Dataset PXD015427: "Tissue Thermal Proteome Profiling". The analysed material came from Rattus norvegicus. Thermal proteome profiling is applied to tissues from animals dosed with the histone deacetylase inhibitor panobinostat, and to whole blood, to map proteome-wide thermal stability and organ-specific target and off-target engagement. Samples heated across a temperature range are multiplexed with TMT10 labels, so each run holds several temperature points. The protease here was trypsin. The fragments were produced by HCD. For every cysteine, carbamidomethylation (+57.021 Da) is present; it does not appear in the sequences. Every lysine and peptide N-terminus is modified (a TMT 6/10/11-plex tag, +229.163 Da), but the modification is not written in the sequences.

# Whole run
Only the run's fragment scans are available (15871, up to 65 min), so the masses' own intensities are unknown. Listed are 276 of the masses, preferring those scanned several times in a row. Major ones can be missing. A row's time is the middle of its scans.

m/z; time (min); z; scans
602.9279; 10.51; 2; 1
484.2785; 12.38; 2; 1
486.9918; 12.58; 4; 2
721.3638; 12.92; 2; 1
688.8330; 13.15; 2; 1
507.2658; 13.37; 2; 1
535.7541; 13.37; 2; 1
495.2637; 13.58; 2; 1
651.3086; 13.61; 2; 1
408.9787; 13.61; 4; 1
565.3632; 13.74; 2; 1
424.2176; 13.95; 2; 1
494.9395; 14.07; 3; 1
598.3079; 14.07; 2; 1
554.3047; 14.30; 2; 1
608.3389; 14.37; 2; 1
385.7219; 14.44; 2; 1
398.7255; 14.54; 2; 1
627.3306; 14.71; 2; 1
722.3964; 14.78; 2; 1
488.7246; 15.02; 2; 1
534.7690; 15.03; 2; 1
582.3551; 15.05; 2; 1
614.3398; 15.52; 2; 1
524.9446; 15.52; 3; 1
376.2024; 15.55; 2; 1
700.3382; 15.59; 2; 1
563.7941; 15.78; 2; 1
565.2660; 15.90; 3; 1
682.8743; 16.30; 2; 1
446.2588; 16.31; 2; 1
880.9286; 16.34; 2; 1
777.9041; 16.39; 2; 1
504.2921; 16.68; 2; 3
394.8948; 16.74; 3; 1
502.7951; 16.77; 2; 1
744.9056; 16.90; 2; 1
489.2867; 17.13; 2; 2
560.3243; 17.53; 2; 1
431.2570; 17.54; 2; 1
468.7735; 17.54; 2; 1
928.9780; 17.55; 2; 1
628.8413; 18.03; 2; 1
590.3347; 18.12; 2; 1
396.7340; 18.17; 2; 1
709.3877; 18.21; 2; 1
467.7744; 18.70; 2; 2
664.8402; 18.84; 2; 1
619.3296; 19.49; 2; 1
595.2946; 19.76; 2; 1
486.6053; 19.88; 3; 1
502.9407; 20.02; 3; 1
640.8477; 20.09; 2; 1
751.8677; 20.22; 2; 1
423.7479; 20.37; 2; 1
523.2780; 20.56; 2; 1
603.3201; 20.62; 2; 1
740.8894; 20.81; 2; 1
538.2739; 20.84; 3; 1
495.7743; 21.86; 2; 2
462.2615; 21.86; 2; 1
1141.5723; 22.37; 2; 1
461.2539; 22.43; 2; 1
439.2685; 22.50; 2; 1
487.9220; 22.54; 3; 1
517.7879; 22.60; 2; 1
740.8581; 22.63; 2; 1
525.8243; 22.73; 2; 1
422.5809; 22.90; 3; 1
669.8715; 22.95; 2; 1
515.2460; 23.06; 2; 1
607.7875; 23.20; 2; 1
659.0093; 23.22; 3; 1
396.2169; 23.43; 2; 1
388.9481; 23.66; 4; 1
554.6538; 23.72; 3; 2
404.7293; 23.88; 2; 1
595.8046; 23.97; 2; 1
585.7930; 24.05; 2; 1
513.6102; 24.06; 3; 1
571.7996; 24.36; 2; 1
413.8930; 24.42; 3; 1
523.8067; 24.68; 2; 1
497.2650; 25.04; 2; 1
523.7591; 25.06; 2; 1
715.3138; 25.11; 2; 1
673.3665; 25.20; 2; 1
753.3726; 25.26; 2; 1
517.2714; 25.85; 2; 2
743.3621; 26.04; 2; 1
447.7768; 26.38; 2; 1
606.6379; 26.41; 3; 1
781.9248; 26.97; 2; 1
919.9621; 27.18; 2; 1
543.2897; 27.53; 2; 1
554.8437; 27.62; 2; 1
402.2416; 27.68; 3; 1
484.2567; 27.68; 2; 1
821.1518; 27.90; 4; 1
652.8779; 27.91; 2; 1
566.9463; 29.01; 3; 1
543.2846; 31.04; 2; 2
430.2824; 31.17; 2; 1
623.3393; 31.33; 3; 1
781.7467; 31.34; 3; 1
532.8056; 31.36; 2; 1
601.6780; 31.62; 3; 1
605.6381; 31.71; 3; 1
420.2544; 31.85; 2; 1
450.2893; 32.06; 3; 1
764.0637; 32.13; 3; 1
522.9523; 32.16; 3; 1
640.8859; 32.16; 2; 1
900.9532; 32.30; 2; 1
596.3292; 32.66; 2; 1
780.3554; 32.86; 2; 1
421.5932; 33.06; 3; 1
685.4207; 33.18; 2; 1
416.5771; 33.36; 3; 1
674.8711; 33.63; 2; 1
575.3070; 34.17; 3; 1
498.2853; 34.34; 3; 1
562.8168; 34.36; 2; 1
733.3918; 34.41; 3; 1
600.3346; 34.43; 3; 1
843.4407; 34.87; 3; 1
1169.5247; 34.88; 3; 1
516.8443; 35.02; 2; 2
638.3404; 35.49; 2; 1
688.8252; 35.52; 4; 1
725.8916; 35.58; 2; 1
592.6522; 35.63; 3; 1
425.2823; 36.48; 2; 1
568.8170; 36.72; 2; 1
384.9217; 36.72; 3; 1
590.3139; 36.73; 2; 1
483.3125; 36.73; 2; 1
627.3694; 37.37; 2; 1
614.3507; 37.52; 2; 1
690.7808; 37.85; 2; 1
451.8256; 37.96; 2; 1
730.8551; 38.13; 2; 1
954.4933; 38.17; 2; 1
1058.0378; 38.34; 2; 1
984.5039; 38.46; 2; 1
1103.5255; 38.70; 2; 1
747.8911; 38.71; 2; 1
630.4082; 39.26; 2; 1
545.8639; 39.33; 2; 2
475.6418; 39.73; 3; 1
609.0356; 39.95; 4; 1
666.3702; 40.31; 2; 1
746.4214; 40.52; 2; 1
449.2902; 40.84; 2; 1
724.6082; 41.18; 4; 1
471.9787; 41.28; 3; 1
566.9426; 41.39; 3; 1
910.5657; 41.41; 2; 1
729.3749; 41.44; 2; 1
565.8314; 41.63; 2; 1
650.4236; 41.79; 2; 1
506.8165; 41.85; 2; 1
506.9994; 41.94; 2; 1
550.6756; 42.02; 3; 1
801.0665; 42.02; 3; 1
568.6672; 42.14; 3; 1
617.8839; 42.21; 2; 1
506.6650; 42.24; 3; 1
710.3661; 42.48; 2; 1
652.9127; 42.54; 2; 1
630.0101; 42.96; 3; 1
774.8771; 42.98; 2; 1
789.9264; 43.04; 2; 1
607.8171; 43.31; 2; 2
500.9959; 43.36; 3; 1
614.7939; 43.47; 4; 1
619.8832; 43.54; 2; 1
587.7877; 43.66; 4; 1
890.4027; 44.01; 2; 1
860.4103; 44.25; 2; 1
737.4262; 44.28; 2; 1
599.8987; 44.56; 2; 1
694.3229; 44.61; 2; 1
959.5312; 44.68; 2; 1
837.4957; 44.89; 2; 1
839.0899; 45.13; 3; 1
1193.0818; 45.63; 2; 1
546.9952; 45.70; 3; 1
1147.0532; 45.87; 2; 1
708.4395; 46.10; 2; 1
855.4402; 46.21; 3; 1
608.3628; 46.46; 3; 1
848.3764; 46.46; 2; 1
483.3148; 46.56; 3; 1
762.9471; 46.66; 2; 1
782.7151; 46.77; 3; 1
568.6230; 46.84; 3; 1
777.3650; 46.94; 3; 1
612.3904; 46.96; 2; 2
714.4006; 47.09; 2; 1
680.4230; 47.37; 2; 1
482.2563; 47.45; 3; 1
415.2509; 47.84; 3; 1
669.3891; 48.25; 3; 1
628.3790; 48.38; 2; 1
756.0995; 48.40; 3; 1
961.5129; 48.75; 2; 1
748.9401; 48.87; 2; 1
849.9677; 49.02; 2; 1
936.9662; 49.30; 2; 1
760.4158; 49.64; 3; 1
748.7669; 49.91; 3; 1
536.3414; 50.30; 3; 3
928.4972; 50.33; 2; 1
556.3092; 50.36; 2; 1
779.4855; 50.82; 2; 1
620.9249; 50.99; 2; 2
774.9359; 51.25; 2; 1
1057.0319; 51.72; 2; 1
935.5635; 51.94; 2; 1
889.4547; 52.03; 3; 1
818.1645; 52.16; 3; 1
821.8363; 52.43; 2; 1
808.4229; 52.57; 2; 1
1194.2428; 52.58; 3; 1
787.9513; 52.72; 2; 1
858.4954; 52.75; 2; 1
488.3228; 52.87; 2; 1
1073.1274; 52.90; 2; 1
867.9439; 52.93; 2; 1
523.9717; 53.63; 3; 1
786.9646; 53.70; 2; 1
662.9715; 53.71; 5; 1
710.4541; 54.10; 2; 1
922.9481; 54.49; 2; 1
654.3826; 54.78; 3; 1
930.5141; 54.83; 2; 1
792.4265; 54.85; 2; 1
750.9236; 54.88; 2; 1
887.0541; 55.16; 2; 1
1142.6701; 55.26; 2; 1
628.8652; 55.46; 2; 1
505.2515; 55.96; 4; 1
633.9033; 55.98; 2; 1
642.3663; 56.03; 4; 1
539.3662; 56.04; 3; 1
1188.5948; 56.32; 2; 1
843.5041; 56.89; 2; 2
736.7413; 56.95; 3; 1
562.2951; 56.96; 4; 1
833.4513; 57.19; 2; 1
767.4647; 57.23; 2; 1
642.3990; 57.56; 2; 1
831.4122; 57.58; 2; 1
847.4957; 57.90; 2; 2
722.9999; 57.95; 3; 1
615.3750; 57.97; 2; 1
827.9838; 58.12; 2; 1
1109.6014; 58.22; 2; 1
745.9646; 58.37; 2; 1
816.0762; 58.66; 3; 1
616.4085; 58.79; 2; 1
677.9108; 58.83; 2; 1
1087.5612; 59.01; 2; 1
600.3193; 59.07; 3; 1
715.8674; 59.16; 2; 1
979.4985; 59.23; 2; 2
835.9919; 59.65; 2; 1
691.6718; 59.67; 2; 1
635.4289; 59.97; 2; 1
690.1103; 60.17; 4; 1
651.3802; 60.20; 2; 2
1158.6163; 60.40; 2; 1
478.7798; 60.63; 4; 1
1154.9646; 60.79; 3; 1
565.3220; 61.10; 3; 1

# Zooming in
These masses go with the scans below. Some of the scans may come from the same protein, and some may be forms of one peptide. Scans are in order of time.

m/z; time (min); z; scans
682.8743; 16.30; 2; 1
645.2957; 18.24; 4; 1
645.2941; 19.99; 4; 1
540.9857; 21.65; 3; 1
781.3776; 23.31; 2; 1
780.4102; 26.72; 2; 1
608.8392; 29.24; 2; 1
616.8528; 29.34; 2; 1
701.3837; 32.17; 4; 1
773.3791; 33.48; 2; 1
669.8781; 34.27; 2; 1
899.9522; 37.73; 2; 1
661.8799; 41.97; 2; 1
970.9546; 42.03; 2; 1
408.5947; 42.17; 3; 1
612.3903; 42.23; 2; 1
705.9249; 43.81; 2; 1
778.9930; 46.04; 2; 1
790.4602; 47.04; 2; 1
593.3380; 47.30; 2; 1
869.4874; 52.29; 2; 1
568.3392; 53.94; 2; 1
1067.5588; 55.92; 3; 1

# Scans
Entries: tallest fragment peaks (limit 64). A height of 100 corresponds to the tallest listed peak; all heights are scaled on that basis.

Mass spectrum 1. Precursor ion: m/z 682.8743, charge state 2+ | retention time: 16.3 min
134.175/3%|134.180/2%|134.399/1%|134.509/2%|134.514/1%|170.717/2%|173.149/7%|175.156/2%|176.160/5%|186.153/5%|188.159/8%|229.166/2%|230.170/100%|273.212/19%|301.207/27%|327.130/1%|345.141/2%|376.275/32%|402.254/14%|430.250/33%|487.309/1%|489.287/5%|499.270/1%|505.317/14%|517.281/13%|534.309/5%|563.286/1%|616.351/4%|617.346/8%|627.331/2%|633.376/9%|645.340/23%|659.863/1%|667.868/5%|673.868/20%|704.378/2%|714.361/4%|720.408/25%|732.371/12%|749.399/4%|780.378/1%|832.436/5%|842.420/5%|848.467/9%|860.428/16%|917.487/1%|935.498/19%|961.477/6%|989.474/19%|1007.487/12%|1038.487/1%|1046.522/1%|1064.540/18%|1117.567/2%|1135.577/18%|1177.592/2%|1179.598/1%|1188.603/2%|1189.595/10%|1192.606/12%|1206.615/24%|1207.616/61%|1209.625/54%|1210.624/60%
Fragment assignments:
376.275: y1
505.317: y2
633.376: y3
720.408: y4
848.467: y5
935.498: y6
1064.540: y7
301.207: b1
430.250: b2
517.281: b3
645.340: b4
732.371: b5
860.428: b6
989.474: b7
487.309: y2-H2O
616.351: y3-NH3
917.487: y6-H2O
1046.522: y7-H2O
499.270: b3-H2O
627.331: b4-H2O
714.361: b5-H2O
842.420: b6-H2O
273.212: a1
402.254: a2
489.287: a3
617.346: a4
704.378: a5
832.436: a6
961.477: a7
673.868: precursor-H2O(2+)
327.130: int. ESQ-H2O
345.141: int. ESQ
230.170: cleaved tag
Plausible peptides:
- AESQSQEK	0.99
From: SH3 and PX domains 2A (Sh3pxd2a, A0ABK0LP68)

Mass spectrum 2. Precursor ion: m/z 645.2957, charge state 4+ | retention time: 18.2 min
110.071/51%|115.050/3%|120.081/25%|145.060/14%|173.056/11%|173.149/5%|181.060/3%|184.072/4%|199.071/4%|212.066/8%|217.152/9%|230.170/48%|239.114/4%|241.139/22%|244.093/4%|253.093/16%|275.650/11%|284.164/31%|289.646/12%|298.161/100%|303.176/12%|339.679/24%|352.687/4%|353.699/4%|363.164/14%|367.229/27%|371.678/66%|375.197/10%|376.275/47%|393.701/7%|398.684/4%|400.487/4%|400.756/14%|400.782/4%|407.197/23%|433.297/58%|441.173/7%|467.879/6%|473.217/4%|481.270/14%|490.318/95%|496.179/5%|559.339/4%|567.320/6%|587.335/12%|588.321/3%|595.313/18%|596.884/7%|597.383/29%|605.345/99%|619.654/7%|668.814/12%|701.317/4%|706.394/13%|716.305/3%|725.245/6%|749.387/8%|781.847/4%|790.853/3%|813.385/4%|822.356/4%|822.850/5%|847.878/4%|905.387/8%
Fragment assignments:
376.275: y1
433.297: y2
217.152: y2(2+)
490.318: y3
605.345: y4
303.176: y4(2+)
706.394: y5
353.699: y5(2+)
367.229: b1
481.270: b2
241.139: b2(2+)
595.313: b3
298.161: b3(2+)
371.678: b4(2+)
813.385: b5
407.197: b5(2+)
822.356: b12(2+)
587.335: y4-H2O
588.321: y4-NH3
289.646: b3-NH3(2+)
363.164: b4-NH3(2+)
749.387: b5-CH4SO
398.684: b5-NH3(2+)
567.320: a3
115.050: int. GG
145.060: int. N[Deamidated]G-CO
173.056: int. N[Deamidated]G
239.114: int. TH
244.093: int. DQ
253.093: int. HD
441.173: int. STHD
473.217: int. FSTH
496.179: int. HDQD
110.071: imm(H)
120.081: imm(F)
230.170: cleaved tag
Plausible peptides:
- HNNM[Oxidation]AFSTHDQDNDTN[Deamidated]GGK	0.90
From: Ficolin-1 (Fcn1, Q9WTS8)

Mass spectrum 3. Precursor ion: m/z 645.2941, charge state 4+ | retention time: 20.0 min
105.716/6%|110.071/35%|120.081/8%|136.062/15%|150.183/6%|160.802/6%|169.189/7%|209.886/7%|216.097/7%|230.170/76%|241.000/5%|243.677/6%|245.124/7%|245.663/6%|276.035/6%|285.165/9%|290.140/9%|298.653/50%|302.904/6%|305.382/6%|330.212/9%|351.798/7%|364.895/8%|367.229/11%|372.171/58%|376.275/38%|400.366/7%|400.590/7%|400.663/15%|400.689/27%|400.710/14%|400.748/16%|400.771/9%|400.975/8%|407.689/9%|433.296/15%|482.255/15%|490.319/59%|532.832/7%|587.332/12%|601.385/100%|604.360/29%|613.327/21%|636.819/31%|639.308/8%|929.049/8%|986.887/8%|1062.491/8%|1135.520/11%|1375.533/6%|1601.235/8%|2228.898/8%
The same precursor as scan 2, but 2 min later. A modification may sit on another residue here, which would move the fragments between the two sites. Recurring here: that scan's b1, y1, y2 and y3.
Fragment assignments:
376.275: y1
433.296: y2
490.319: y3
245.663: y3(2+)
604.360: y4
367.229: b1
482.255: b2
298.653: b3(2+)
372.171: b4(2+)
407.689: b5(2+)
587.332: y4-NH3
290.140: b3-NH3(2+)
216.097: int. TN
110.071: imm(H)
120.081: imm(F)
230.170: cleaved tag
Plausible peptides:
- HN[Deamidated]NM[Oxidation]AFSTHDQDNDTNGGK	0.95
From: Ficolin-1 (Fcn1, Q9WTS8)

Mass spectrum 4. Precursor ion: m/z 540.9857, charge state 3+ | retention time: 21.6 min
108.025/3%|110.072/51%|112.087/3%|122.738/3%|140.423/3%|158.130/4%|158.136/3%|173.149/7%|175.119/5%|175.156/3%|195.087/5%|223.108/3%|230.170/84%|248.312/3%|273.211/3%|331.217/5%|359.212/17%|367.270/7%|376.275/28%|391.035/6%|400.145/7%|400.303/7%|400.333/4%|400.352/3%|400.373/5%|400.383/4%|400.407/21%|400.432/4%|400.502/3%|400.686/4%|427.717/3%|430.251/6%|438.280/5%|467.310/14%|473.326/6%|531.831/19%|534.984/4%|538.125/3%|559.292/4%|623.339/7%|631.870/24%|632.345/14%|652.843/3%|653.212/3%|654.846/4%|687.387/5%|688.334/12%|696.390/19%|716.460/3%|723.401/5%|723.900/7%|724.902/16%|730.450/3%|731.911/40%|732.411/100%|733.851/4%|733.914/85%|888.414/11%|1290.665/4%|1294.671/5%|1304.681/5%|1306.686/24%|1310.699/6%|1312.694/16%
Fragment assignments:
376.275: y1
367.270: y2(2+)
467.310: y4(2+)
531.831: y5(2+)
631.870: y7(2+)
359.212: b1
430.251: b2
559.292: b3
688.334: b4
888.414: b6
623.339: b7(2+)
331.217: a1
534.984: precursor-H2O(3+)
230.170: cleaved tag
Plausible peptides:
- EAEEAEKK	0.98
From: RWD domain-containing protein 1 (Rwdd1, Q99ND9)

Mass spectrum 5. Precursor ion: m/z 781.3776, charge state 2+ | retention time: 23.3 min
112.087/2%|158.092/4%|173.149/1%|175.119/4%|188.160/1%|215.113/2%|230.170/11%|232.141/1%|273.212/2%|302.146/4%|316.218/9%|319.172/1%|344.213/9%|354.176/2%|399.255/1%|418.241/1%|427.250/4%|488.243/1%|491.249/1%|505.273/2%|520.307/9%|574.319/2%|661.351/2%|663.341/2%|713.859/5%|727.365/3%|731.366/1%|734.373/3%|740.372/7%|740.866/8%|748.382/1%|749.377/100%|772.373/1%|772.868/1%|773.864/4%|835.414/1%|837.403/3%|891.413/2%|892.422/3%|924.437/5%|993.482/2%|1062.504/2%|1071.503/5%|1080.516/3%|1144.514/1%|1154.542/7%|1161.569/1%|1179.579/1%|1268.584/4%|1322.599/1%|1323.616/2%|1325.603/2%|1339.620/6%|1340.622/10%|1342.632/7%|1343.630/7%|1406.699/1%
Fragment assignments:
175.119: y1
232.141: y2
319.172: y3
418.241: y4
505.273: y5
663.341: y7
837.403: y9
924.437: y10
1071.503: y11
344.213: b1
491.249: b2
1144.514: b9
158.092: y1-NH3
215.113: y2-NH3
302.146: y3-NH3
488.243: y5-NH3
1154.542: y12-CH4SO
427.250: b2-CH4SO
574.319: b3-CH4SO
661.351: b4-CH4SO
748.382: b5-CH4SO
835.414: b6-CH4SO
993.482: b8-CH4SO
1080.516: b9-CH4SO
1179.579: b10-CH4SO
316.218: a1
749.377: precursor-CH4SO(2+)
772.373: precursor-H2O(2+)
772.868: precursor-NH3(2+)
112.087: imm(R-NH3)
230.170: cleaved tag
Plausible peptides:
- NM[Oxidation]FSSSGTSVSGR	0.99
From: Nuclear pore complex protein Nup153 (Nup153, P49791)

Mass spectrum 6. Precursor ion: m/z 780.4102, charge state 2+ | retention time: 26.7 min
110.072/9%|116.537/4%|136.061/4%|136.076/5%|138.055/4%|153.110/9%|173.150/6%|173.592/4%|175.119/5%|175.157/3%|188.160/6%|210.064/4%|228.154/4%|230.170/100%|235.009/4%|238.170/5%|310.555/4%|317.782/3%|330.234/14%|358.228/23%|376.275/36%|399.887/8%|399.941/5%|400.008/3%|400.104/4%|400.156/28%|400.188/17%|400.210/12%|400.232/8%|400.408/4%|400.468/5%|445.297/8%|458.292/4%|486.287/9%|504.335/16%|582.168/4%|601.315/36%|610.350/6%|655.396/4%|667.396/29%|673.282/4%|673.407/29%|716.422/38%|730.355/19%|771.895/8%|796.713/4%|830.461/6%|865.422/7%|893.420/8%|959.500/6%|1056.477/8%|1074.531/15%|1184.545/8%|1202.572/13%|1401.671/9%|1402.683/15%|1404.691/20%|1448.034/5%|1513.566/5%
Fragment assignments:
376.275: y1
504.335: y2
667.396: y3
830.461: y4
959.500: y5
1074.531: y6
358.228: b1
486.287: b2
601.315: b3
730.355: b4
893.420: b5
1056.477: b6
1184.545: b7
330.234: a1
458.292: a2
865.422: a5
771.895: precursor-NH3(2+)
136.076: imm(Y)
230.170: cleaved tag
Plausible peptides:
- QQDEYYQK	0.99
From: Phosphatidylcholine-sterol acyltransferase (Lcat, P18424)

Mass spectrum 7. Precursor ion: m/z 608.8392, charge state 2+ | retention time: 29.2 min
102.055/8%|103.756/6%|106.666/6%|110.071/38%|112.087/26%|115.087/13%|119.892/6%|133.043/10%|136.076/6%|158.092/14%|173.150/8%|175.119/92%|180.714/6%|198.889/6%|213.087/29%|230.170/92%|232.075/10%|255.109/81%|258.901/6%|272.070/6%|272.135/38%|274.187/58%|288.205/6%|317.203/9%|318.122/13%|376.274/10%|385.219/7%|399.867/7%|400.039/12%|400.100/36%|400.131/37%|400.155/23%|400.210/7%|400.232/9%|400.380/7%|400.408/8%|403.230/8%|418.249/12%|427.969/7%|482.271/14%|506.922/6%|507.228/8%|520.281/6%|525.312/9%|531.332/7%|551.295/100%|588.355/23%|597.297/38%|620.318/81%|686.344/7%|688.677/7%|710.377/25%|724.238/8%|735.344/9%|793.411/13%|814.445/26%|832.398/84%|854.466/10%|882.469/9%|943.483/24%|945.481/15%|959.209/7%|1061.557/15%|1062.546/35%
Fragment assignments:
175.119: y1
274.187: y2
403.230: y3
686.344: y6
317.203: b1
418.249: b2
531.332: b3
588.355: b4
814.445: b6
943.483: b7
158.092: y1-NH3
385.219: y3-H2O
882.469: y8-H2O
102.055: imm(E)
112.087: imm(R-NH3)
230.170: cleaved tag
Plausible peptides:
- STLGPEEVR	0.99
From: HEAT repeat containing 5B (Heatr5b, A0ABK0LGW6)

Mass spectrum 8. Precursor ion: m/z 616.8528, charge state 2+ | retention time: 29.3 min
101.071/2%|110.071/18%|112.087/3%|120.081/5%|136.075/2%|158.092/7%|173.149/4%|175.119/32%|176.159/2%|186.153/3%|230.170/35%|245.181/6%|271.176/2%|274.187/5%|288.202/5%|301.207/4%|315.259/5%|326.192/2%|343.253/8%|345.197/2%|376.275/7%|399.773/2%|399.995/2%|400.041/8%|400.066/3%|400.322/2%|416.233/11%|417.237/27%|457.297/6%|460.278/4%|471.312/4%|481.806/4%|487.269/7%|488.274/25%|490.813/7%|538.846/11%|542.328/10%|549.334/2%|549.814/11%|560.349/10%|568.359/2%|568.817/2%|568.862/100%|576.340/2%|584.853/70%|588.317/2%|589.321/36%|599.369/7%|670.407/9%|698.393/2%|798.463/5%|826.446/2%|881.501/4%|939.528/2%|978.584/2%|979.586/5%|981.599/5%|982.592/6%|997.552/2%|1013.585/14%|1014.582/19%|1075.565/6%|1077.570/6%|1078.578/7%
Fragment assignments:
175.119: y1
288.202: y2
343.253: b1
471.312: b2
599.369: b3
670.407: b4
798.463: b5
158.092: y1-NH3
271.176: y2-NH3
698.393: y6-CH4SO
826.446: y7-CH4SO
881.501: b6-CH4SO
315.259: a1
584.853: precursor-CH4SO(2+)
101.071: imm(Q)
112.087: imm(R-NH3)
230.170: cleaved tag
Plausible peptides:
- LQQAQM[Oxidation]LR	0.90
From: histone acetyltransferase (Ep300, A0A8I6G641)

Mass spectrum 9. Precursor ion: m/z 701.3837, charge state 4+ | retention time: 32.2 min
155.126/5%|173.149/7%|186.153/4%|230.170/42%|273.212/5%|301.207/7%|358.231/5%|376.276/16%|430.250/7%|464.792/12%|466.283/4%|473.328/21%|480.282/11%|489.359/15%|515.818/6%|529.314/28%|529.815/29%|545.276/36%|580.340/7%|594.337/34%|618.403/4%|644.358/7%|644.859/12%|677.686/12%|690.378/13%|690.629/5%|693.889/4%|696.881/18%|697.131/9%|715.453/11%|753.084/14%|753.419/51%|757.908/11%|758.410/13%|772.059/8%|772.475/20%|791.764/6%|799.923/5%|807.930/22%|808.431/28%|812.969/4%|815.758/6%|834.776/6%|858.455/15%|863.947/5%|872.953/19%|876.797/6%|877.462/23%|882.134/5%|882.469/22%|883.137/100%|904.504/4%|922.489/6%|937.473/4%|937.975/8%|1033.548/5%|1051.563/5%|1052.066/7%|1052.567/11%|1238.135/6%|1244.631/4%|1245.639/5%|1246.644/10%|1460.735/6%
Fragment assignments:
376.276: y1
489.359: y2
618.403: y3
715.453: y4
358.231: y4(2+)
772.475: y5
464.792: y6(2+)
529.314: y7(2+)
644.358: y9(2+)
807.930: y12(2+)
753.084: y16(3+)
301.207: b1
430.250: b2
545.276: b3
480.282: b5(2+)
529.815: b6(2+)
594.337: b7(2+)
757.908: b10(2+)
808.431: b11(2+)
872.953: b12(2+)
937.473: b13(2+)
799.923: b11-NH3(2+)
863.947: b12-H2O(2+)
273.212: a1
696.881: precursor-NH3(4+)
230.170: cleaved tag
644.859: y9(2+) iso1
697.131: precursor-NH3(4+) iso1
753.419: y16(3+) iso1
758.410: b10(2+) iso1
937.975: b13(2+) iso1
Plausible peptides:
- AEDGKVEPTETEERGPELK with an M+1 precursor	0.99
From: histone acetyltransferase (Ep300, A0A8I6G641)

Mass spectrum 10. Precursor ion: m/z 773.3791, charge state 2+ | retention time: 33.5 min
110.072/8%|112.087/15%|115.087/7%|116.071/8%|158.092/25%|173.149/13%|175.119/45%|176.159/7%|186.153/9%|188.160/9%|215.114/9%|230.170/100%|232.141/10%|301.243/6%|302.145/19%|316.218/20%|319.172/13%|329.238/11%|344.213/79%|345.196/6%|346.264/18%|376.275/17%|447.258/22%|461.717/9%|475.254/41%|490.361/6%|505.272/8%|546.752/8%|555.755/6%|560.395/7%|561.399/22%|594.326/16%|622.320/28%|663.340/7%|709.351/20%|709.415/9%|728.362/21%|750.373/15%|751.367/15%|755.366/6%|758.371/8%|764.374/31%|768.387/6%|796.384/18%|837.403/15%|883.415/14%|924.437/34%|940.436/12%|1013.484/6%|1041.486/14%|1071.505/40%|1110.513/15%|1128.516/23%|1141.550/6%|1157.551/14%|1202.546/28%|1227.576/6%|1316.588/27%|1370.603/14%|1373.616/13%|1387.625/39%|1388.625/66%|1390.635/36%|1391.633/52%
Relative to scan 5, the neutral mass is about 16.00 Da lighter. Recurring here: scan 5's y1, y2, y3, y5, y7, y9, y10 and y11. Moved by the same mass: scan 5's b2 to 475.254, b9 to 1128.516.
Fragment assignments:
175.119: y1
232.141: y2
319.172: y3
505.272: y5
663.340: y7
750.373: y8
837.403: y9
924.437: y10
1071.505: y11
1202.546: y12
344.213: b1
475.254: b2
622.320: b3
709.351: b4
796.384: b5
883.415: b6
940.436: b7
1041.486: b8
1128.516: b9
1227.576: b10
158.092: y1-NH3
215.114: y2-NH3
302.145: y3-NH3
1110.513: b9-H2O
316.218: a1
447.258: a2
594.326: a3
768.387: a5
1013.484: a8
764.374: precursor-H2O(2+)
112.087: imm(R-NH3)
230.170: cleaved tag
Plausible peptides:
- NMFSSSGTSVSGR	0.99
From: Nuclear pore complex protein Nup153 (Nup153, P49791)

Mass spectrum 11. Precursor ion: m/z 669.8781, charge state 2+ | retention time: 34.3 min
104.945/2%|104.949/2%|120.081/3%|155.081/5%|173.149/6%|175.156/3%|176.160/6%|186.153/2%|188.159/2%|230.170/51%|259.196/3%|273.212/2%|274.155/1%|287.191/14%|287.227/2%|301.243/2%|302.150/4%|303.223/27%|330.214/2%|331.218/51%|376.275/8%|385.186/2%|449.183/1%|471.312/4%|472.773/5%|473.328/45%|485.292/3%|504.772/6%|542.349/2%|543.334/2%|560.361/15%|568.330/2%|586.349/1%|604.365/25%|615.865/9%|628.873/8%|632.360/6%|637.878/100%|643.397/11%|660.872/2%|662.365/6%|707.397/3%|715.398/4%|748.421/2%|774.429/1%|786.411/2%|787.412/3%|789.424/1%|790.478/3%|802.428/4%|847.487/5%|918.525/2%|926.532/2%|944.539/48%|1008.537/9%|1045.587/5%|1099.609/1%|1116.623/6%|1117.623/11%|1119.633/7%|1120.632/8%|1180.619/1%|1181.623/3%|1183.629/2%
Fragment assignments:
376.275: y1
473.328: y2
560.361: y3
707.397: y4
1008.537: y7
504.772: y7(2+)
331.218: b1
485.292: b3
632.360: b4
542.349: y3-H2O
543.334: y3-NH3
643.397: y4-CH4SO
847.487: y6-CH4SO
944.539: y7-CH4SO
472.773: y7-CH4SO(2+)
715.398: b5-CH4SO
802.428: b6-CH4SO
303.223: a1
604.365: a4
637.878: precursor-CH4SO(2+)
660.872: precursor-H2O(2+)
302.150: int. PGF
449.183: int. PGFM[Oxidation]
120.081: imm(F)
230.170: cleaved tag
Plausible peptides:
- TPGFM[Oxidation]SPK	0.99
From: Nuclear pore complex protein Nup153 (Nup153, P49791)

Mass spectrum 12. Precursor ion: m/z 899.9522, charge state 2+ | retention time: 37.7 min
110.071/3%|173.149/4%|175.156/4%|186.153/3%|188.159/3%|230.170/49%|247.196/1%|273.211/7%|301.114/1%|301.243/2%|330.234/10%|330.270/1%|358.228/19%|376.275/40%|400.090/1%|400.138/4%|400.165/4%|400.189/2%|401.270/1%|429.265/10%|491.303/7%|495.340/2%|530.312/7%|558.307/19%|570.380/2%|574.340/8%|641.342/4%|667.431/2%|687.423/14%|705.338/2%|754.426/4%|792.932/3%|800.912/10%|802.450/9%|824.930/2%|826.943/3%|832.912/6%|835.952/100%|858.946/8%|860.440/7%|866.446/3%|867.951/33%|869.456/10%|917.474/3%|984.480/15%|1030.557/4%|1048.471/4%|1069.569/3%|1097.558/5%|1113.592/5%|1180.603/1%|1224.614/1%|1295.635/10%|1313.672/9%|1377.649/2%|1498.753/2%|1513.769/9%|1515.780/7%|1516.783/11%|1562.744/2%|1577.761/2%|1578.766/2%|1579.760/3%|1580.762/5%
Fragment assignments:
376.275: y1
491.303: y2
866.446: y5
358.228: b1
429.265: b2
558.307: b3
705.338: b4
1048.471: b7
574.340: y3-CH4SO
687.423: y4-CH4SO
802.450: y5-CH4SO
917.474: y6-CH4SO
1030.557: y7-CH4SO
641.342: b4-CH4SO
754.426: b5-CH4SO
869.456: b6-CH4SO
984.480: b7-CH4SO
330.234: a1
401.270: a2
530.312: a3
867.951: precursor-CH4SO(2+)
230.170: cleaved tag
Plausible peptides:
- QAEM[Oxidation]LDDLM[Oxidation]DK	0.99
From: Adenylate kinase 2, mitochondrial (Ak2, P29410)

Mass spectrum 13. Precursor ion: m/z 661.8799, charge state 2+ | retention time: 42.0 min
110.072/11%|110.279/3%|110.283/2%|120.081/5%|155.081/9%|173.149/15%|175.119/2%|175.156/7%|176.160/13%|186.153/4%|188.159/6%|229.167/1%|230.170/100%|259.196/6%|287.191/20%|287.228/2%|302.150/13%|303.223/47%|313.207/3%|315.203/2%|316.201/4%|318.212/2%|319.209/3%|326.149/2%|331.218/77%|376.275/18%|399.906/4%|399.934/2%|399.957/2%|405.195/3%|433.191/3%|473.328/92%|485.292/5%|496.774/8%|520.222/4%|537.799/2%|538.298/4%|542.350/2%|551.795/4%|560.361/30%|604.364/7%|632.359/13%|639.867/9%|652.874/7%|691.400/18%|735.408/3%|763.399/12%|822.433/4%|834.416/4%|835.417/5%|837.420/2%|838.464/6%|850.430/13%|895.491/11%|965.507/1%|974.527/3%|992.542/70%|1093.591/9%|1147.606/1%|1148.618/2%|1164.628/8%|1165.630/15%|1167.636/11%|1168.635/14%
Relative to scan 11, this peptide measures about 16.00 Da lighter. Recurring here: scan 11's b1, b3, b4, y1, y2 and y3. Shifted by that mass, divided by the ion's charge: that scan's y4 to 691.400, y7 to 992.542, y7(2+) to 496.774.
Fragment assignments:
376.275: y1
473.328: y2
560.361: y3
691.400: y4
838.464: y5
895.491: y6
992.542: y7
496.774: y7(2+)
331.218: b1
485.292: b3
632.359: b4
763.399: b5
850.430: b6
542.350: y3-H2O
974.527: y7-H2O
303.223: a1
604.364: a4
735.408: a5
822.433: a6
652.874: precursor-H2O(2+)
155.081: int. PG
302.150: int. PGF
433.191: int. PGFM
520.222: int. PGFMS
120.081: imm(F)
230.170: cleaved tag
Plausible peptides:
- TPGFMSPK	0.99
From: Nuclear pore complex protein Nup153 (Nup153, P49791)

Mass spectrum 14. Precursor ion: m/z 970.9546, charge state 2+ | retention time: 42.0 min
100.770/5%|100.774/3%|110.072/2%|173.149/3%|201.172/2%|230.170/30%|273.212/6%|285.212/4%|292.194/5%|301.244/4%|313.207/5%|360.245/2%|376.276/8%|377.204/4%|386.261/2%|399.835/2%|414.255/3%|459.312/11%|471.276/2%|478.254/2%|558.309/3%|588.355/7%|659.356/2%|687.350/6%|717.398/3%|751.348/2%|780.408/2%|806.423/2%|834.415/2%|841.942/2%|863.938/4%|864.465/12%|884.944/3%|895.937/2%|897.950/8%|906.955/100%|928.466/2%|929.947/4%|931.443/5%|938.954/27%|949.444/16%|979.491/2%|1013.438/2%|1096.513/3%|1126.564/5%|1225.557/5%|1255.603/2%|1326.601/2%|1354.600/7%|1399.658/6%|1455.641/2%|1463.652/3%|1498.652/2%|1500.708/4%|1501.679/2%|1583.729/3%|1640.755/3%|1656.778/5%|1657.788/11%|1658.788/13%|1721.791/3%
Fragment assignments:
376.276: y1
928.466: y5
1463.652: y10
377.204: b1
478.254: b2
751.348: b5
1013.438: b7
459.312: y2-CH4SO
588.355: y3-CH4SO
717.398: y4-CH4SO
864.465: y5-CH4SO
979.491: y6-CH4SO
1126.564: y7-CH4SO
1255.603: y8-CH4SO
1399.658: y10-CH4SO
1500.708: y11-CH4SO
414.255: b2-CH4SO
471.276: b3-CH4SO
558.309: b4-CH4SO
687.350: b5-CH4SO
834.415: b6-CH4SO
949.444: b7-CH4SO
1096.513: b8-CH4SO
1225.557: b9-CH4SO
1354.600: b10-CH4SO
938.954: precursor-CH4SO(2+)
230.170: cleaved tag
Plausible peptides:
- M[Oxidation]TGSEFDFEEM[Oxidation]K	0.90
From: Rab GDP dissociation inhibitor beta (Gdi2, P50399)

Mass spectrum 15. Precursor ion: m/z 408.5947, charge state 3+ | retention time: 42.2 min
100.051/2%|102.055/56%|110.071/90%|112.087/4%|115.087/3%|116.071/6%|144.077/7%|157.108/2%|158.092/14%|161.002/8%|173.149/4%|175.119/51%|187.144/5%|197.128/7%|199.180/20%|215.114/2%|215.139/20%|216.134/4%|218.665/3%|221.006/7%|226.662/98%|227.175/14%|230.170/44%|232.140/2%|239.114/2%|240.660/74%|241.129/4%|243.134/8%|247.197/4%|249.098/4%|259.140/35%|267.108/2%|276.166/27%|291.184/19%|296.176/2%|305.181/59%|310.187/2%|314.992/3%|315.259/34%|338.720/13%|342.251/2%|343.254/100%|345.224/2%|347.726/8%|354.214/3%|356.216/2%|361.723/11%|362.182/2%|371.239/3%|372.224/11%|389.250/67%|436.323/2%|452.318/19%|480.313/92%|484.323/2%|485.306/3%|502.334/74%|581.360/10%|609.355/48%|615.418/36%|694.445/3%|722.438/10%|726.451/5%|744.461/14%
Fragment assignments:
175.119: y1
276.166: y2
389.250: y3
502.334: y4
615.418: y5
744.461: y6
343.254: b1
480.313: b2
240.660: b2(2+)
609.355: b3
305.181: b3(2+)
722.438: b4
361.723: b4(2+)
157.108: y1-H2O
158.092: y1-NH3
259.140: y2-NH3
371.239: y3-H2O
372.224: y3-NH3
484.323: y4-H2O
485.306: y4-NH3
726.451: y6-H2O
296.176: b3-H2O(2+)
315.259: a1
452.318: a2
581.360: a3
694.445: a4
187.144: int. IT-CO
197.128: int. IT-H2O
199.180: int. LI-CO
215.139: int. IT
227.175: int. LI
239.114: int. HE-CO
243.134: int. EL
249.098: int. HE-H2O
267.108: int. HE
356.216: int. ELI
102.055: imm(E)
110.071: imm(H)
112.087: imm(R-NH3)
230.170: cleaved tag
Plausible peptides:
- LHELIITR	0.99
From: Calpain-1 catalytic subunit (Capn1, P97571)

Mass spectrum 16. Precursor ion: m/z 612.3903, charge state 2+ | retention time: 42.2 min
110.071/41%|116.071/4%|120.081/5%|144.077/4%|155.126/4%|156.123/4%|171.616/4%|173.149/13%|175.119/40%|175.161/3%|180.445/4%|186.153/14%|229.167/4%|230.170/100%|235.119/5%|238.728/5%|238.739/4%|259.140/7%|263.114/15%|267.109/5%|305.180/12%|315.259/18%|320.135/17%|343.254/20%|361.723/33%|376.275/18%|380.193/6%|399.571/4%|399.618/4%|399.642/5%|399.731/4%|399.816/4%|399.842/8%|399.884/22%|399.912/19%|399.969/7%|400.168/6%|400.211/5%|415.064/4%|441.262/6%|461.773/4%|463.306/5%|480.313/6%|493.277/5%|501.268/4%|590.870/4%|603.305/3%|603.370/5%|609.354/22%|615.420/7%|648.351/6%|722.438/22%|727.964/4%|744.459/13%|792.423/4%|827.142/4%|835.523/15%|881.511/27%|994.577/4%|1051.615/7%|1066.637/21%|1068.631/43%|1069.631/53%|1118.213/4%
The same neutral mass as scan 15, at another charge and at about the same time. Shared peaks include that scan's b1, b2, b3, b4, b4(2+), y1, y5 and y6.
Fragment assignments:
175.119: y1
615.420: y5
744.459: y6
881.511: y7
441.262: y7(2+)
343.254: b1
480.313: b2
609.354: b3
722.438: b4
361.723: b4(2+)
835.523: b5
259.140: y2-NH3
315.259: a1
380.193: int. HEL
493.277: int. HELI
110.071: imm(H)
230.170: cleaved tag
Plausible peptides:
- LHELIITR	0.99
From: Calpain-1 catalytic subunit (Capn1, P97571)

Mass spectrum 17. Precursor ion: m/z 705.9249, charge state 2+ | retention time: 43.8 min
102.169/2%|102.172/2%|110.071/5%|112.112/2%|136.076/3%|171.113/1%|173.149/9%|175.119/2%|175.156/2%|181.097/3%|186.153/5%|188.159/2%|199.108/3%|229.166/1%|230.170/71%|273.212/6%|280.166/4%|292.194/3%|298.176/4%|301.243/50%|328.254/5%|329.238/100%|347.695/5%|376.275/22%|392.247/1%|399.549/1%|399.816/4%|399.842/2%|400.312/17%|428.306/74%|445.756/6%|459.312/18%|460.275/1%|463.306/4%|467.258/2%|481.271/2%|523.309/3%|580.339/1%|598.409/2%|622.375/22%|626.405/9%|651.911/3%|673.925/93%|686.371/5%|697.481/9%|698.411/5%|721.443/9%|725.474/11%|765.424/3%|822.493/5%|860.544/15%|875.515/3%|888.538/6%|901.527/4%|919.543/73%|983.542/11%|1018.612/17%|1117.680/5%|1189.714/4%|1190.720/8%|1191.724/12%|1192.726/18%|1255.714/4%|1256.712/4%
Fragment assignments:
376.275: y1
523.309: y2
686.371: y3
983.542: y6
329.238: b1
428.306: b2
626.405: b4
725.474: b5
888.538: b6
459.312: y2-CH4SO
622.375: y3-CH4SO
721.443: y4-CH4SO
822.493: y5-CH4SO
919.543: y6-CH4SO
1018.612: y7-CH4SO
301.243: a1
400.312: a2
598.409: a4
697.481: a5
860.544: a6
673.925: precursor-CH4SO(2+)
280.166: int. VPT-H2O
298.176: int. VPT
136.076: imm(Y)
230.170: cleaved tag
Plausible peptides:
- VVPTVYM[Oxidation]K	0.99
From: Endoplasmic reticulum-Golgi intermediate compartment protein (Ergic3, D3ZU83)

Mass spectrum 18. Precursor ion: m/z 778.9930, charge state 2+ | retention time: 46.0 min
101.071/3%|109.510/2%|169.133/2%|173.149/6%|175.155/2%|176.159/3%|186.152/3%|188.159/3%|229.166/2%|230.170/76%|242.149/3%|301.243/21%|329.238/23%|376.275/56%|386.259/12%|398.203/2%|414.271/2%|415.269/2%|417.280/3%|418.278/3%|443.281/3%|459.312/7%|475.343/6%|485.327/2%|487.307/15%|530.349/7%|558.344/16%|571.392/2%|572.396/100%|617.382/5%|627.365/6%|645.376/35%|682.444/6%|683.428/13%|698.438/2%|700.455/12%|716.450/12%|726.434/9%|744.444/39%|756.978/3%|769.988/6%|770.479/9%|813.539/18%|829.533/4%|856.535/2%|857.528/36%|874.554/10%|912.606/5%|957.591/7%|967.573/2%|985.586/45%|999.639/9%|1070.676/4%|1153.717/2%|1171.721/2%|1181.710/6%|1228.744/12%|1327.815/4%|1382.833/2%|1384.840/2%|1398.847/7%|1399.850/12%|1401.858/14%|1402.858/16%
Fragment assignments:
376.275: y1
475.343: y2
572.396: y3
700.455: y4
813.539: y5
912.606: y6
999.639: y7
1070.676: y8
1171.721: y9
1228.744: y10
329.238: b1
386.259: b2
487.307: b3
558.344: b4
645.376: b5
744.444: b6
857.528: b7
985.586: b8
1181.710: b10
682.444: y4-H2O
683.428: y4-NH3
1153.717: y9-H2O
627.365: b5-H2O
726.434: b6-H2O
967.573: b8-H2O
301.243: a1
459.312: a3
530.349: a4
617.382: a5
716.450: a6
829.533: a7
957.591: a8
769.988: precursor-H2O(2+)
770.479: precursor-NH3(2+)
242.149: int. LQ
101.071: imm(Q)
230.170: cleaved tag
Plausible peptides:
- VGTASVLQPVK	0.99
From: Glutamine-rich 1 (Qrich1, A0A8I6AW46)

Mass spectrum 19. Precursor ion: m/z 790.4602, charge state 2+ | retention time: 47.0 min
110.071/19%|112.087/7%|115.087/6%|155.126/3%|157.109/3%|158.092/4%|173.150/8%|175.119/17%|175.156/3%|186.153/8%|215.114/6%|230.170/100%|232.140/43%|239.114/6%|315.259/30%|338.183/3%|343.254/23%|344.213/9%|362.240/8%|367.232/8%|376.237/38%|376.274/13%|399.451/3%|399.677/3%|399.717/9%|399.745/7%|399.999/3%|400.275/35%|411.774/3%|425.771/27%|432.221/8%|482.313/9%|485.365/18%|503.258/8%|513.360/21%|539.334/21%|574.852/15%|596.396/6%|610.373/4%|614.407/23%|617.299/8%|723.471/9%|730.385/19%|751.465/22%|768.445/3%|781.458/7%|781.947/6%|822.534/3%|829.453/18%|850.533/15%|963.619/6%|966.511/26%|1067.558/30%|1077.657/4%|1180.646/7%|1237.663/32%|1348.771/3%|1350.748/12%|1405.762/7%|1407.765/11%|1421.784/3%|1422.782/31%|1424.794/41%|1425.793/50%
Fragment assignments:
175.119: y1
232.140: y2
432.221: y4
503.258: y5
617.299: y6
730.385: y7
829.453: y8
966.511: y9
1067.558: y10
1180.646: y11
1237.663: y12
343.254: b1
400.275: b2
513.360: b3
614.407: b4
751.465: b5
850.533: b6
425.771: b6(2+)
963.619: b7
482.313: b7(2+)
1077.657: b8
539.334: b8(2+)
574.852: b9(2+)
610.373: b10(2+)
1348.771: b11
157.109: y1-H2O
158.092: y1-NH3
215.114: y2-NH3
596.396: b4-H2O
315.259: a1
485.365: a3
723.471: a5
822.534: a6
781.458: precursor-H2O(2+)
781.947: precursor-NH3(2+)
239.114: int. TH
338.183: int. THV
110.071: imm(H)
112.087: imm(R-NH3)
230.170: cleaved tag
Plausible peptides:
- LGITHVLNAAEGR	0.99
From: Dual specificity protein phosphatase (Dusp3, A0ABK0LDS2)

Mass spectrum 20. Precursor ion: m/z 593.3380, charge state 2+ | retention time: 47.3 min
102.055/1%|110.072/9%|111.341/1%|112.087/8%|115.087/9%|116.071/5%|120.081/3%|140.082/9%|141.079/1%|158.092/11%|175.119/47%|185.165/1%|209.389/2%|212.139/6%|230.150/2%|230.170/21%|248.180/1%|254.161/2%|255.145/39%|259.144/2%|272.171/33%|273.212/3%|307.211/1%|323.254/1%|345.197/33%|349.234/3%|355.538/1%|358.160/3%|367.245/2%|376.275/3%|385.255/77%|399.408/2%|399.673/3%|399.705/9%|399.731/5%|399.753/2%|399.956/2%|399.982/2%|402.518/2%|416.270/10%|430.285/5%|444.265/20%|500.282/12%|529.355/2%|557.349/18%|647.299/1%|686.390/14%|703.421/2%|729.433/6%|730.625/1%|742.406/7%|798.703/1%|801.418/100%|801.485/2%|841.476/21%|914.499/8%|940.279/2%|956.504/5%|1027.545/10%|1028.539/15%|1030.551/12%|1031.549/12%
Fragment assignments:
175.119: y1
272.171: y2
385.255: y3
500.282: y4
742.406: y6
841.476: y7
345.197: b1
444.265: b2
557.349: b3
686.390: b4
801.418: b5
914.499: b6
158.092: y1-NH3
254.161: y2-H2O
255.145: y2-NH3
367.245: y3-H2O
416.270: a2
529.355: a3
358.160: int. LED
102.055: imm(E)
112.087: imm(R-NH3)
230.170: cleaved tag
Plausible peptides:
- DVLEDIPR	0.99
From: Microtubule-associated protein 2 (Map2, P15146)

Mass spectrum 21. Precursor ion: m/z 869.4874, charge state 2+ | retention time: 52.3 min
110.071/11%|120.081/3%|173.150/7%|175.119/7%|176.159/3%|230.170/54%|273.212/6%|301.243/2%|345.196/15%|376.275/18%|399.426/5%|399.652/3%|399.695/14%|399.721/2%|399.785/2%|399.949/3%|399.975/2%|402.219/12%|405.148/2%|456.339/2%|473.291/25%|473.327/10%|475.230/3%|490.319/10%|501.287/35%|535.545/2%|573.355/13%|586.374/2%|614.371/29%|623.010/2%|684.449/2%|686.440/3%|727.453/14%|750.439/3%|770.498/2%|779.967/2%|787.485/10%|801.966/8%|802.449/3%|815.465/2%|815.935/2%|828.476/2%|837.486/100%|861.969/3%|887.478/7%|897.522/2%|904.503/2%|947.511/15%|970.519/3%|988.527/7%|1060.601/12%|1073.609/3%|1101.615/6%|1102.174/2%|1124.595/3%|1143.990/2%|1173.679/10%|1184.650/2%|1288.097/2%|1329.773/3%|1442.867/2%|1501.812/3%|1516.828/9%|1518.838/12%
Fragment assignments:
376.275: y1
490.319: y2
750.439: y4
1124.595: y7
345.196: b1
402.219: b2
501.287: b3
614.371: b4
727.453: b5
887.478: b6
988.527: b7
1101.615: b8
573.355: y3-CH4SO
686.440: y4-CH4SO
787.485: y5-CH4SO
947.511: y6-CH4SO
1060.601: y7-CH4SO
1173.679: y8-CH4SO
1329.773: y10-CH4SO
970.519: b7-H2O
1184.650: b9-CH4SO
473.291: a3
586.374: a4
837.486: precursor-CH4SO(2+)
230.170: cleaved tag
Plausible peptides:
- DGVILCTLM[Oxidation]NK	0.99
From: Calponin (Cnn2, A0ABK0M5V0)

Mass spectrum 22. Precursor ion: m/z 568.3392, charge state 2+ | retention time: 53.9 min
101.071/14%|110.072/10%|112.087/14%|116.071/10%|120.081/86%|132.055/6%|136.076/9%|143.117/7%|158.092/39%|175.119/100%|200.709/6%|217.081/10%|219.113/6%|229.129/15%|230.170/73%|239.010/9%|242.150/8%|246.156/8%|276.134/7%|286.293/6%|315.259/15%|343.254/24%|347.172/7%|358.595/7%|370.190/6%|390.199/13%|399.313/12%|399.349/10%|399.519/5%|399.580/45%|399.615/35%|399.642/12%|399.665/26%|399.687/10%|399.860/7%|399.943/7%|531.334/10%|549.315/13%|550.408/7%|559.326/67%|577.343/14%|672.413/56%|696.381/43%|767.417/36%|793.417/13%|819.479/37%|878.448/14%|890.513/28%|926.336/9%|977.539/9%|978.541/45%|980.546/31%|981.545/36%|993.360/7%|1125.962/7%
Fragment assignments:
175.119: y1
246.156: y2
577.343: y5
793.417: y7
343.254: b1
559.326: b3
672.413: b4
819.479: b5
890.513: b6
158.092: y1-NH3
229.129: y2-NH3
315.259: a1
531.334: a3
217.081: int. SE
219.113: int. FA
390.199: int. EIF
112.087: imm(R-NH3)
120.081: imm(F)
230.170: cleaved tag
Plausible peptides:
- LSEIFAAR	0.98
From: Protein tweety homolog (Ttyh2, D4A4P8)

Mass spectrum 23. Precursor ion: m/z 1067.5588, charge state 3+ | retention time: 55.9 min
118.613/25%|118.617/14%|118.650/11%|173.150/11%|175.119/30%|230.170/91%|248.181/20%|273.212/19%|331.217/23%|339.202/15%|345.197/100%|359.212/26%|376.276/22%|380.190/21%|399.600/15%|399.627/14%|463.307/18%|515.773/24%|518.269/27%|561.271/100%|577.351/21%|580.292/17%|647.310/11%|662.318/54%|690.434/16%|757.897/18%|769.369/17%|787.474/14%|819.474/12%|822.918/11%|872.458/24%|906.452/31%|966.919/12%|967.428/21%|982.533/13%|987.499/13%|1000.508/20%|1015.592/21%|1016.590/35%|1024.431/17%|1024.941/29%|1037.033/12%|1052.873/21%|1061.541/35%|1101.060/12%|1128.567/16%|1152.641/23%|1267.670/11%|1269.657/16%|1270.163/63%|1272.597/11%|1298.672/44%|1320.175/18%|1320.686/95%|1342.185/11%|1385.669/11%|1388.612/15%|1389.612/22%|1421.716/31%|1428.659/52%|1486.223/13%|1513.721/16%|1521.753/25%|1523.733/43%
Fragment assignments:
175.119: y1
518.269: y4
647.310: y5
822.918: y13(2+)
987.499: y16(2+)
1037.033: y17(2+)
1101.060: y18(2+)
1270.163: y21(2+)
1320.686: y22(2+)
1421.716: y24(2+)
359.212: b1
561.271: b3
662.318: b4
872.458: b6
1000.508: b7
1128.567: b8
1342.185: b21(2+)
1272.597: y10-NH3
1385.669: y11-NH3
331.217: a1
1061.541: precursor-H2O(3+)
339.202: int. PLQ
230.170: cleaved tag
Plausible peptides:
- ESDTPLQQVSIEEILEEQ[Deamidated]RVEQQSR	0.75
- ESDTPLQQVSIEEILEEQRVEQQSR with an M+1 precursor	0.15
From: U6 snRNA-associated Sm-like protein LSm1 (Lsm1, A0ABK0LWE5)

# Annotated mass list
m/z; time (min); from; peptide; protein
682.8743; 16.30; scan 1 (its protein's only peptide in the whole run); AESQSQEK; Sh3pxd2a (rests on one peptide)
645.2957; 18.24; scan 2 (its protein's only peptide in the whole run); HNNM[Oxidation]AFSTHDQDNDTN[Deamidated]GGK; Fcn1 (rests on one peptide)
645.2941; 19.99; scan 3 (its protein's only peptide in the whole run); HN[Deamidated]NM[Oxidation]AFSTHDQDNDTNGGK; Fcn1 (rests on one peptide)
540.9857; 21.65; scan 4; EAEEAEKK; Rwdd1
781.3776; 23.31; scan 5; NM[Oxidation]FSSSGTSVSGR; Nup153
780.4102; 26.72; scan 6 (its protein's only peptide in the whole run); QQDEYYQK; Lcat (rests on one peptide)
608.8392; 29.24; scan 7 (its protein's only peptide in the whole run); STLGPEEVR; Heatr5b (rests on one peptide)
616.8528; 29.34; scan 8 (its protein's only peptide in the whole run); LQQAQM[Oxidation]LR; Ep300 (rests on one peptide)
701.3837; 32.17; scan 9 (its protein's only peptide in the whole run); AEDGKVEPTETEERGPELK with an M+1 precursor; Ep300 (rests on one peptide)
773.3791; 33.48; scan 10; NMFSSSGTSVSGR; Nup153
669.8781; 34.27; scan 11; TPGFM[Oxidation]SPK; Nup153
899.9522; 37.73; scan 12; QAEM[Oxidation]LDDLM[Oxidation]DK; Ak2
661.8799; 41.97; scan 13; TPGFMSPK; Nup153
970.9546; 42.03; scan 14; M[Oxidation]TGSEFDFEEM[Oxidation]K; Gdi2
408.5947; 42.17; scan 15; LHELIITR; Capn1
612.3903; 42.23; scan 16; LHELIITR; Capn1
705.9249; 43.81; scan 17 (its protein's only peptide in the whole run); VVPTVYM[Oxidation]K; Ergic3 (rests on one peptide)
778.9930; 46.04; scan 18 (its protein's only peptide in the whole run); VGTASVLQPVK; Qrich1 (rests on one peptide)
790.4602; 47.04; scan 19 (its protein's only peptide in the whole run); LGITHVLNAAEGR; Dusp3 (rests on one peptide)
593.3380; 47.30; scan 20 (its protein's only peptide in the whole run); DVLEDIPR; Map2 (rests on one peptide)
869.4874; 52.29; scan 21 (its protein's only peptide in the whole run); DGVILCTLM[Oxidation]NK; Cnn2 (rests on one peptide)
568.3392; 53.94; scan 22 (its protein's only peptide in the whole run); LSEIFAAR; Ttyh2 (rests on one peptide)
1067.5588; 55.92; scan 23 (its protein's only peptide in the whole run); ESDTPLQQVSIEEILEEQ[Deamidated]RVEQQSR (uncertain); Lsm1 (rests on one peptide)

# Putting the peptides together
- Scans 5, 10, 11 and 13: 2 peptides of Nuclear pore complex protein Nup153 (Nup153, P49791). These scans cover residues 614-621 and 1446-1458 of its 1468 residues.
- Scans 8 and 9: 2 peptides of histone acetyltransferase (Ep300, A0A8I6G641). These scans cover residues 978-996 and 1798-1805 of its 2391 residues.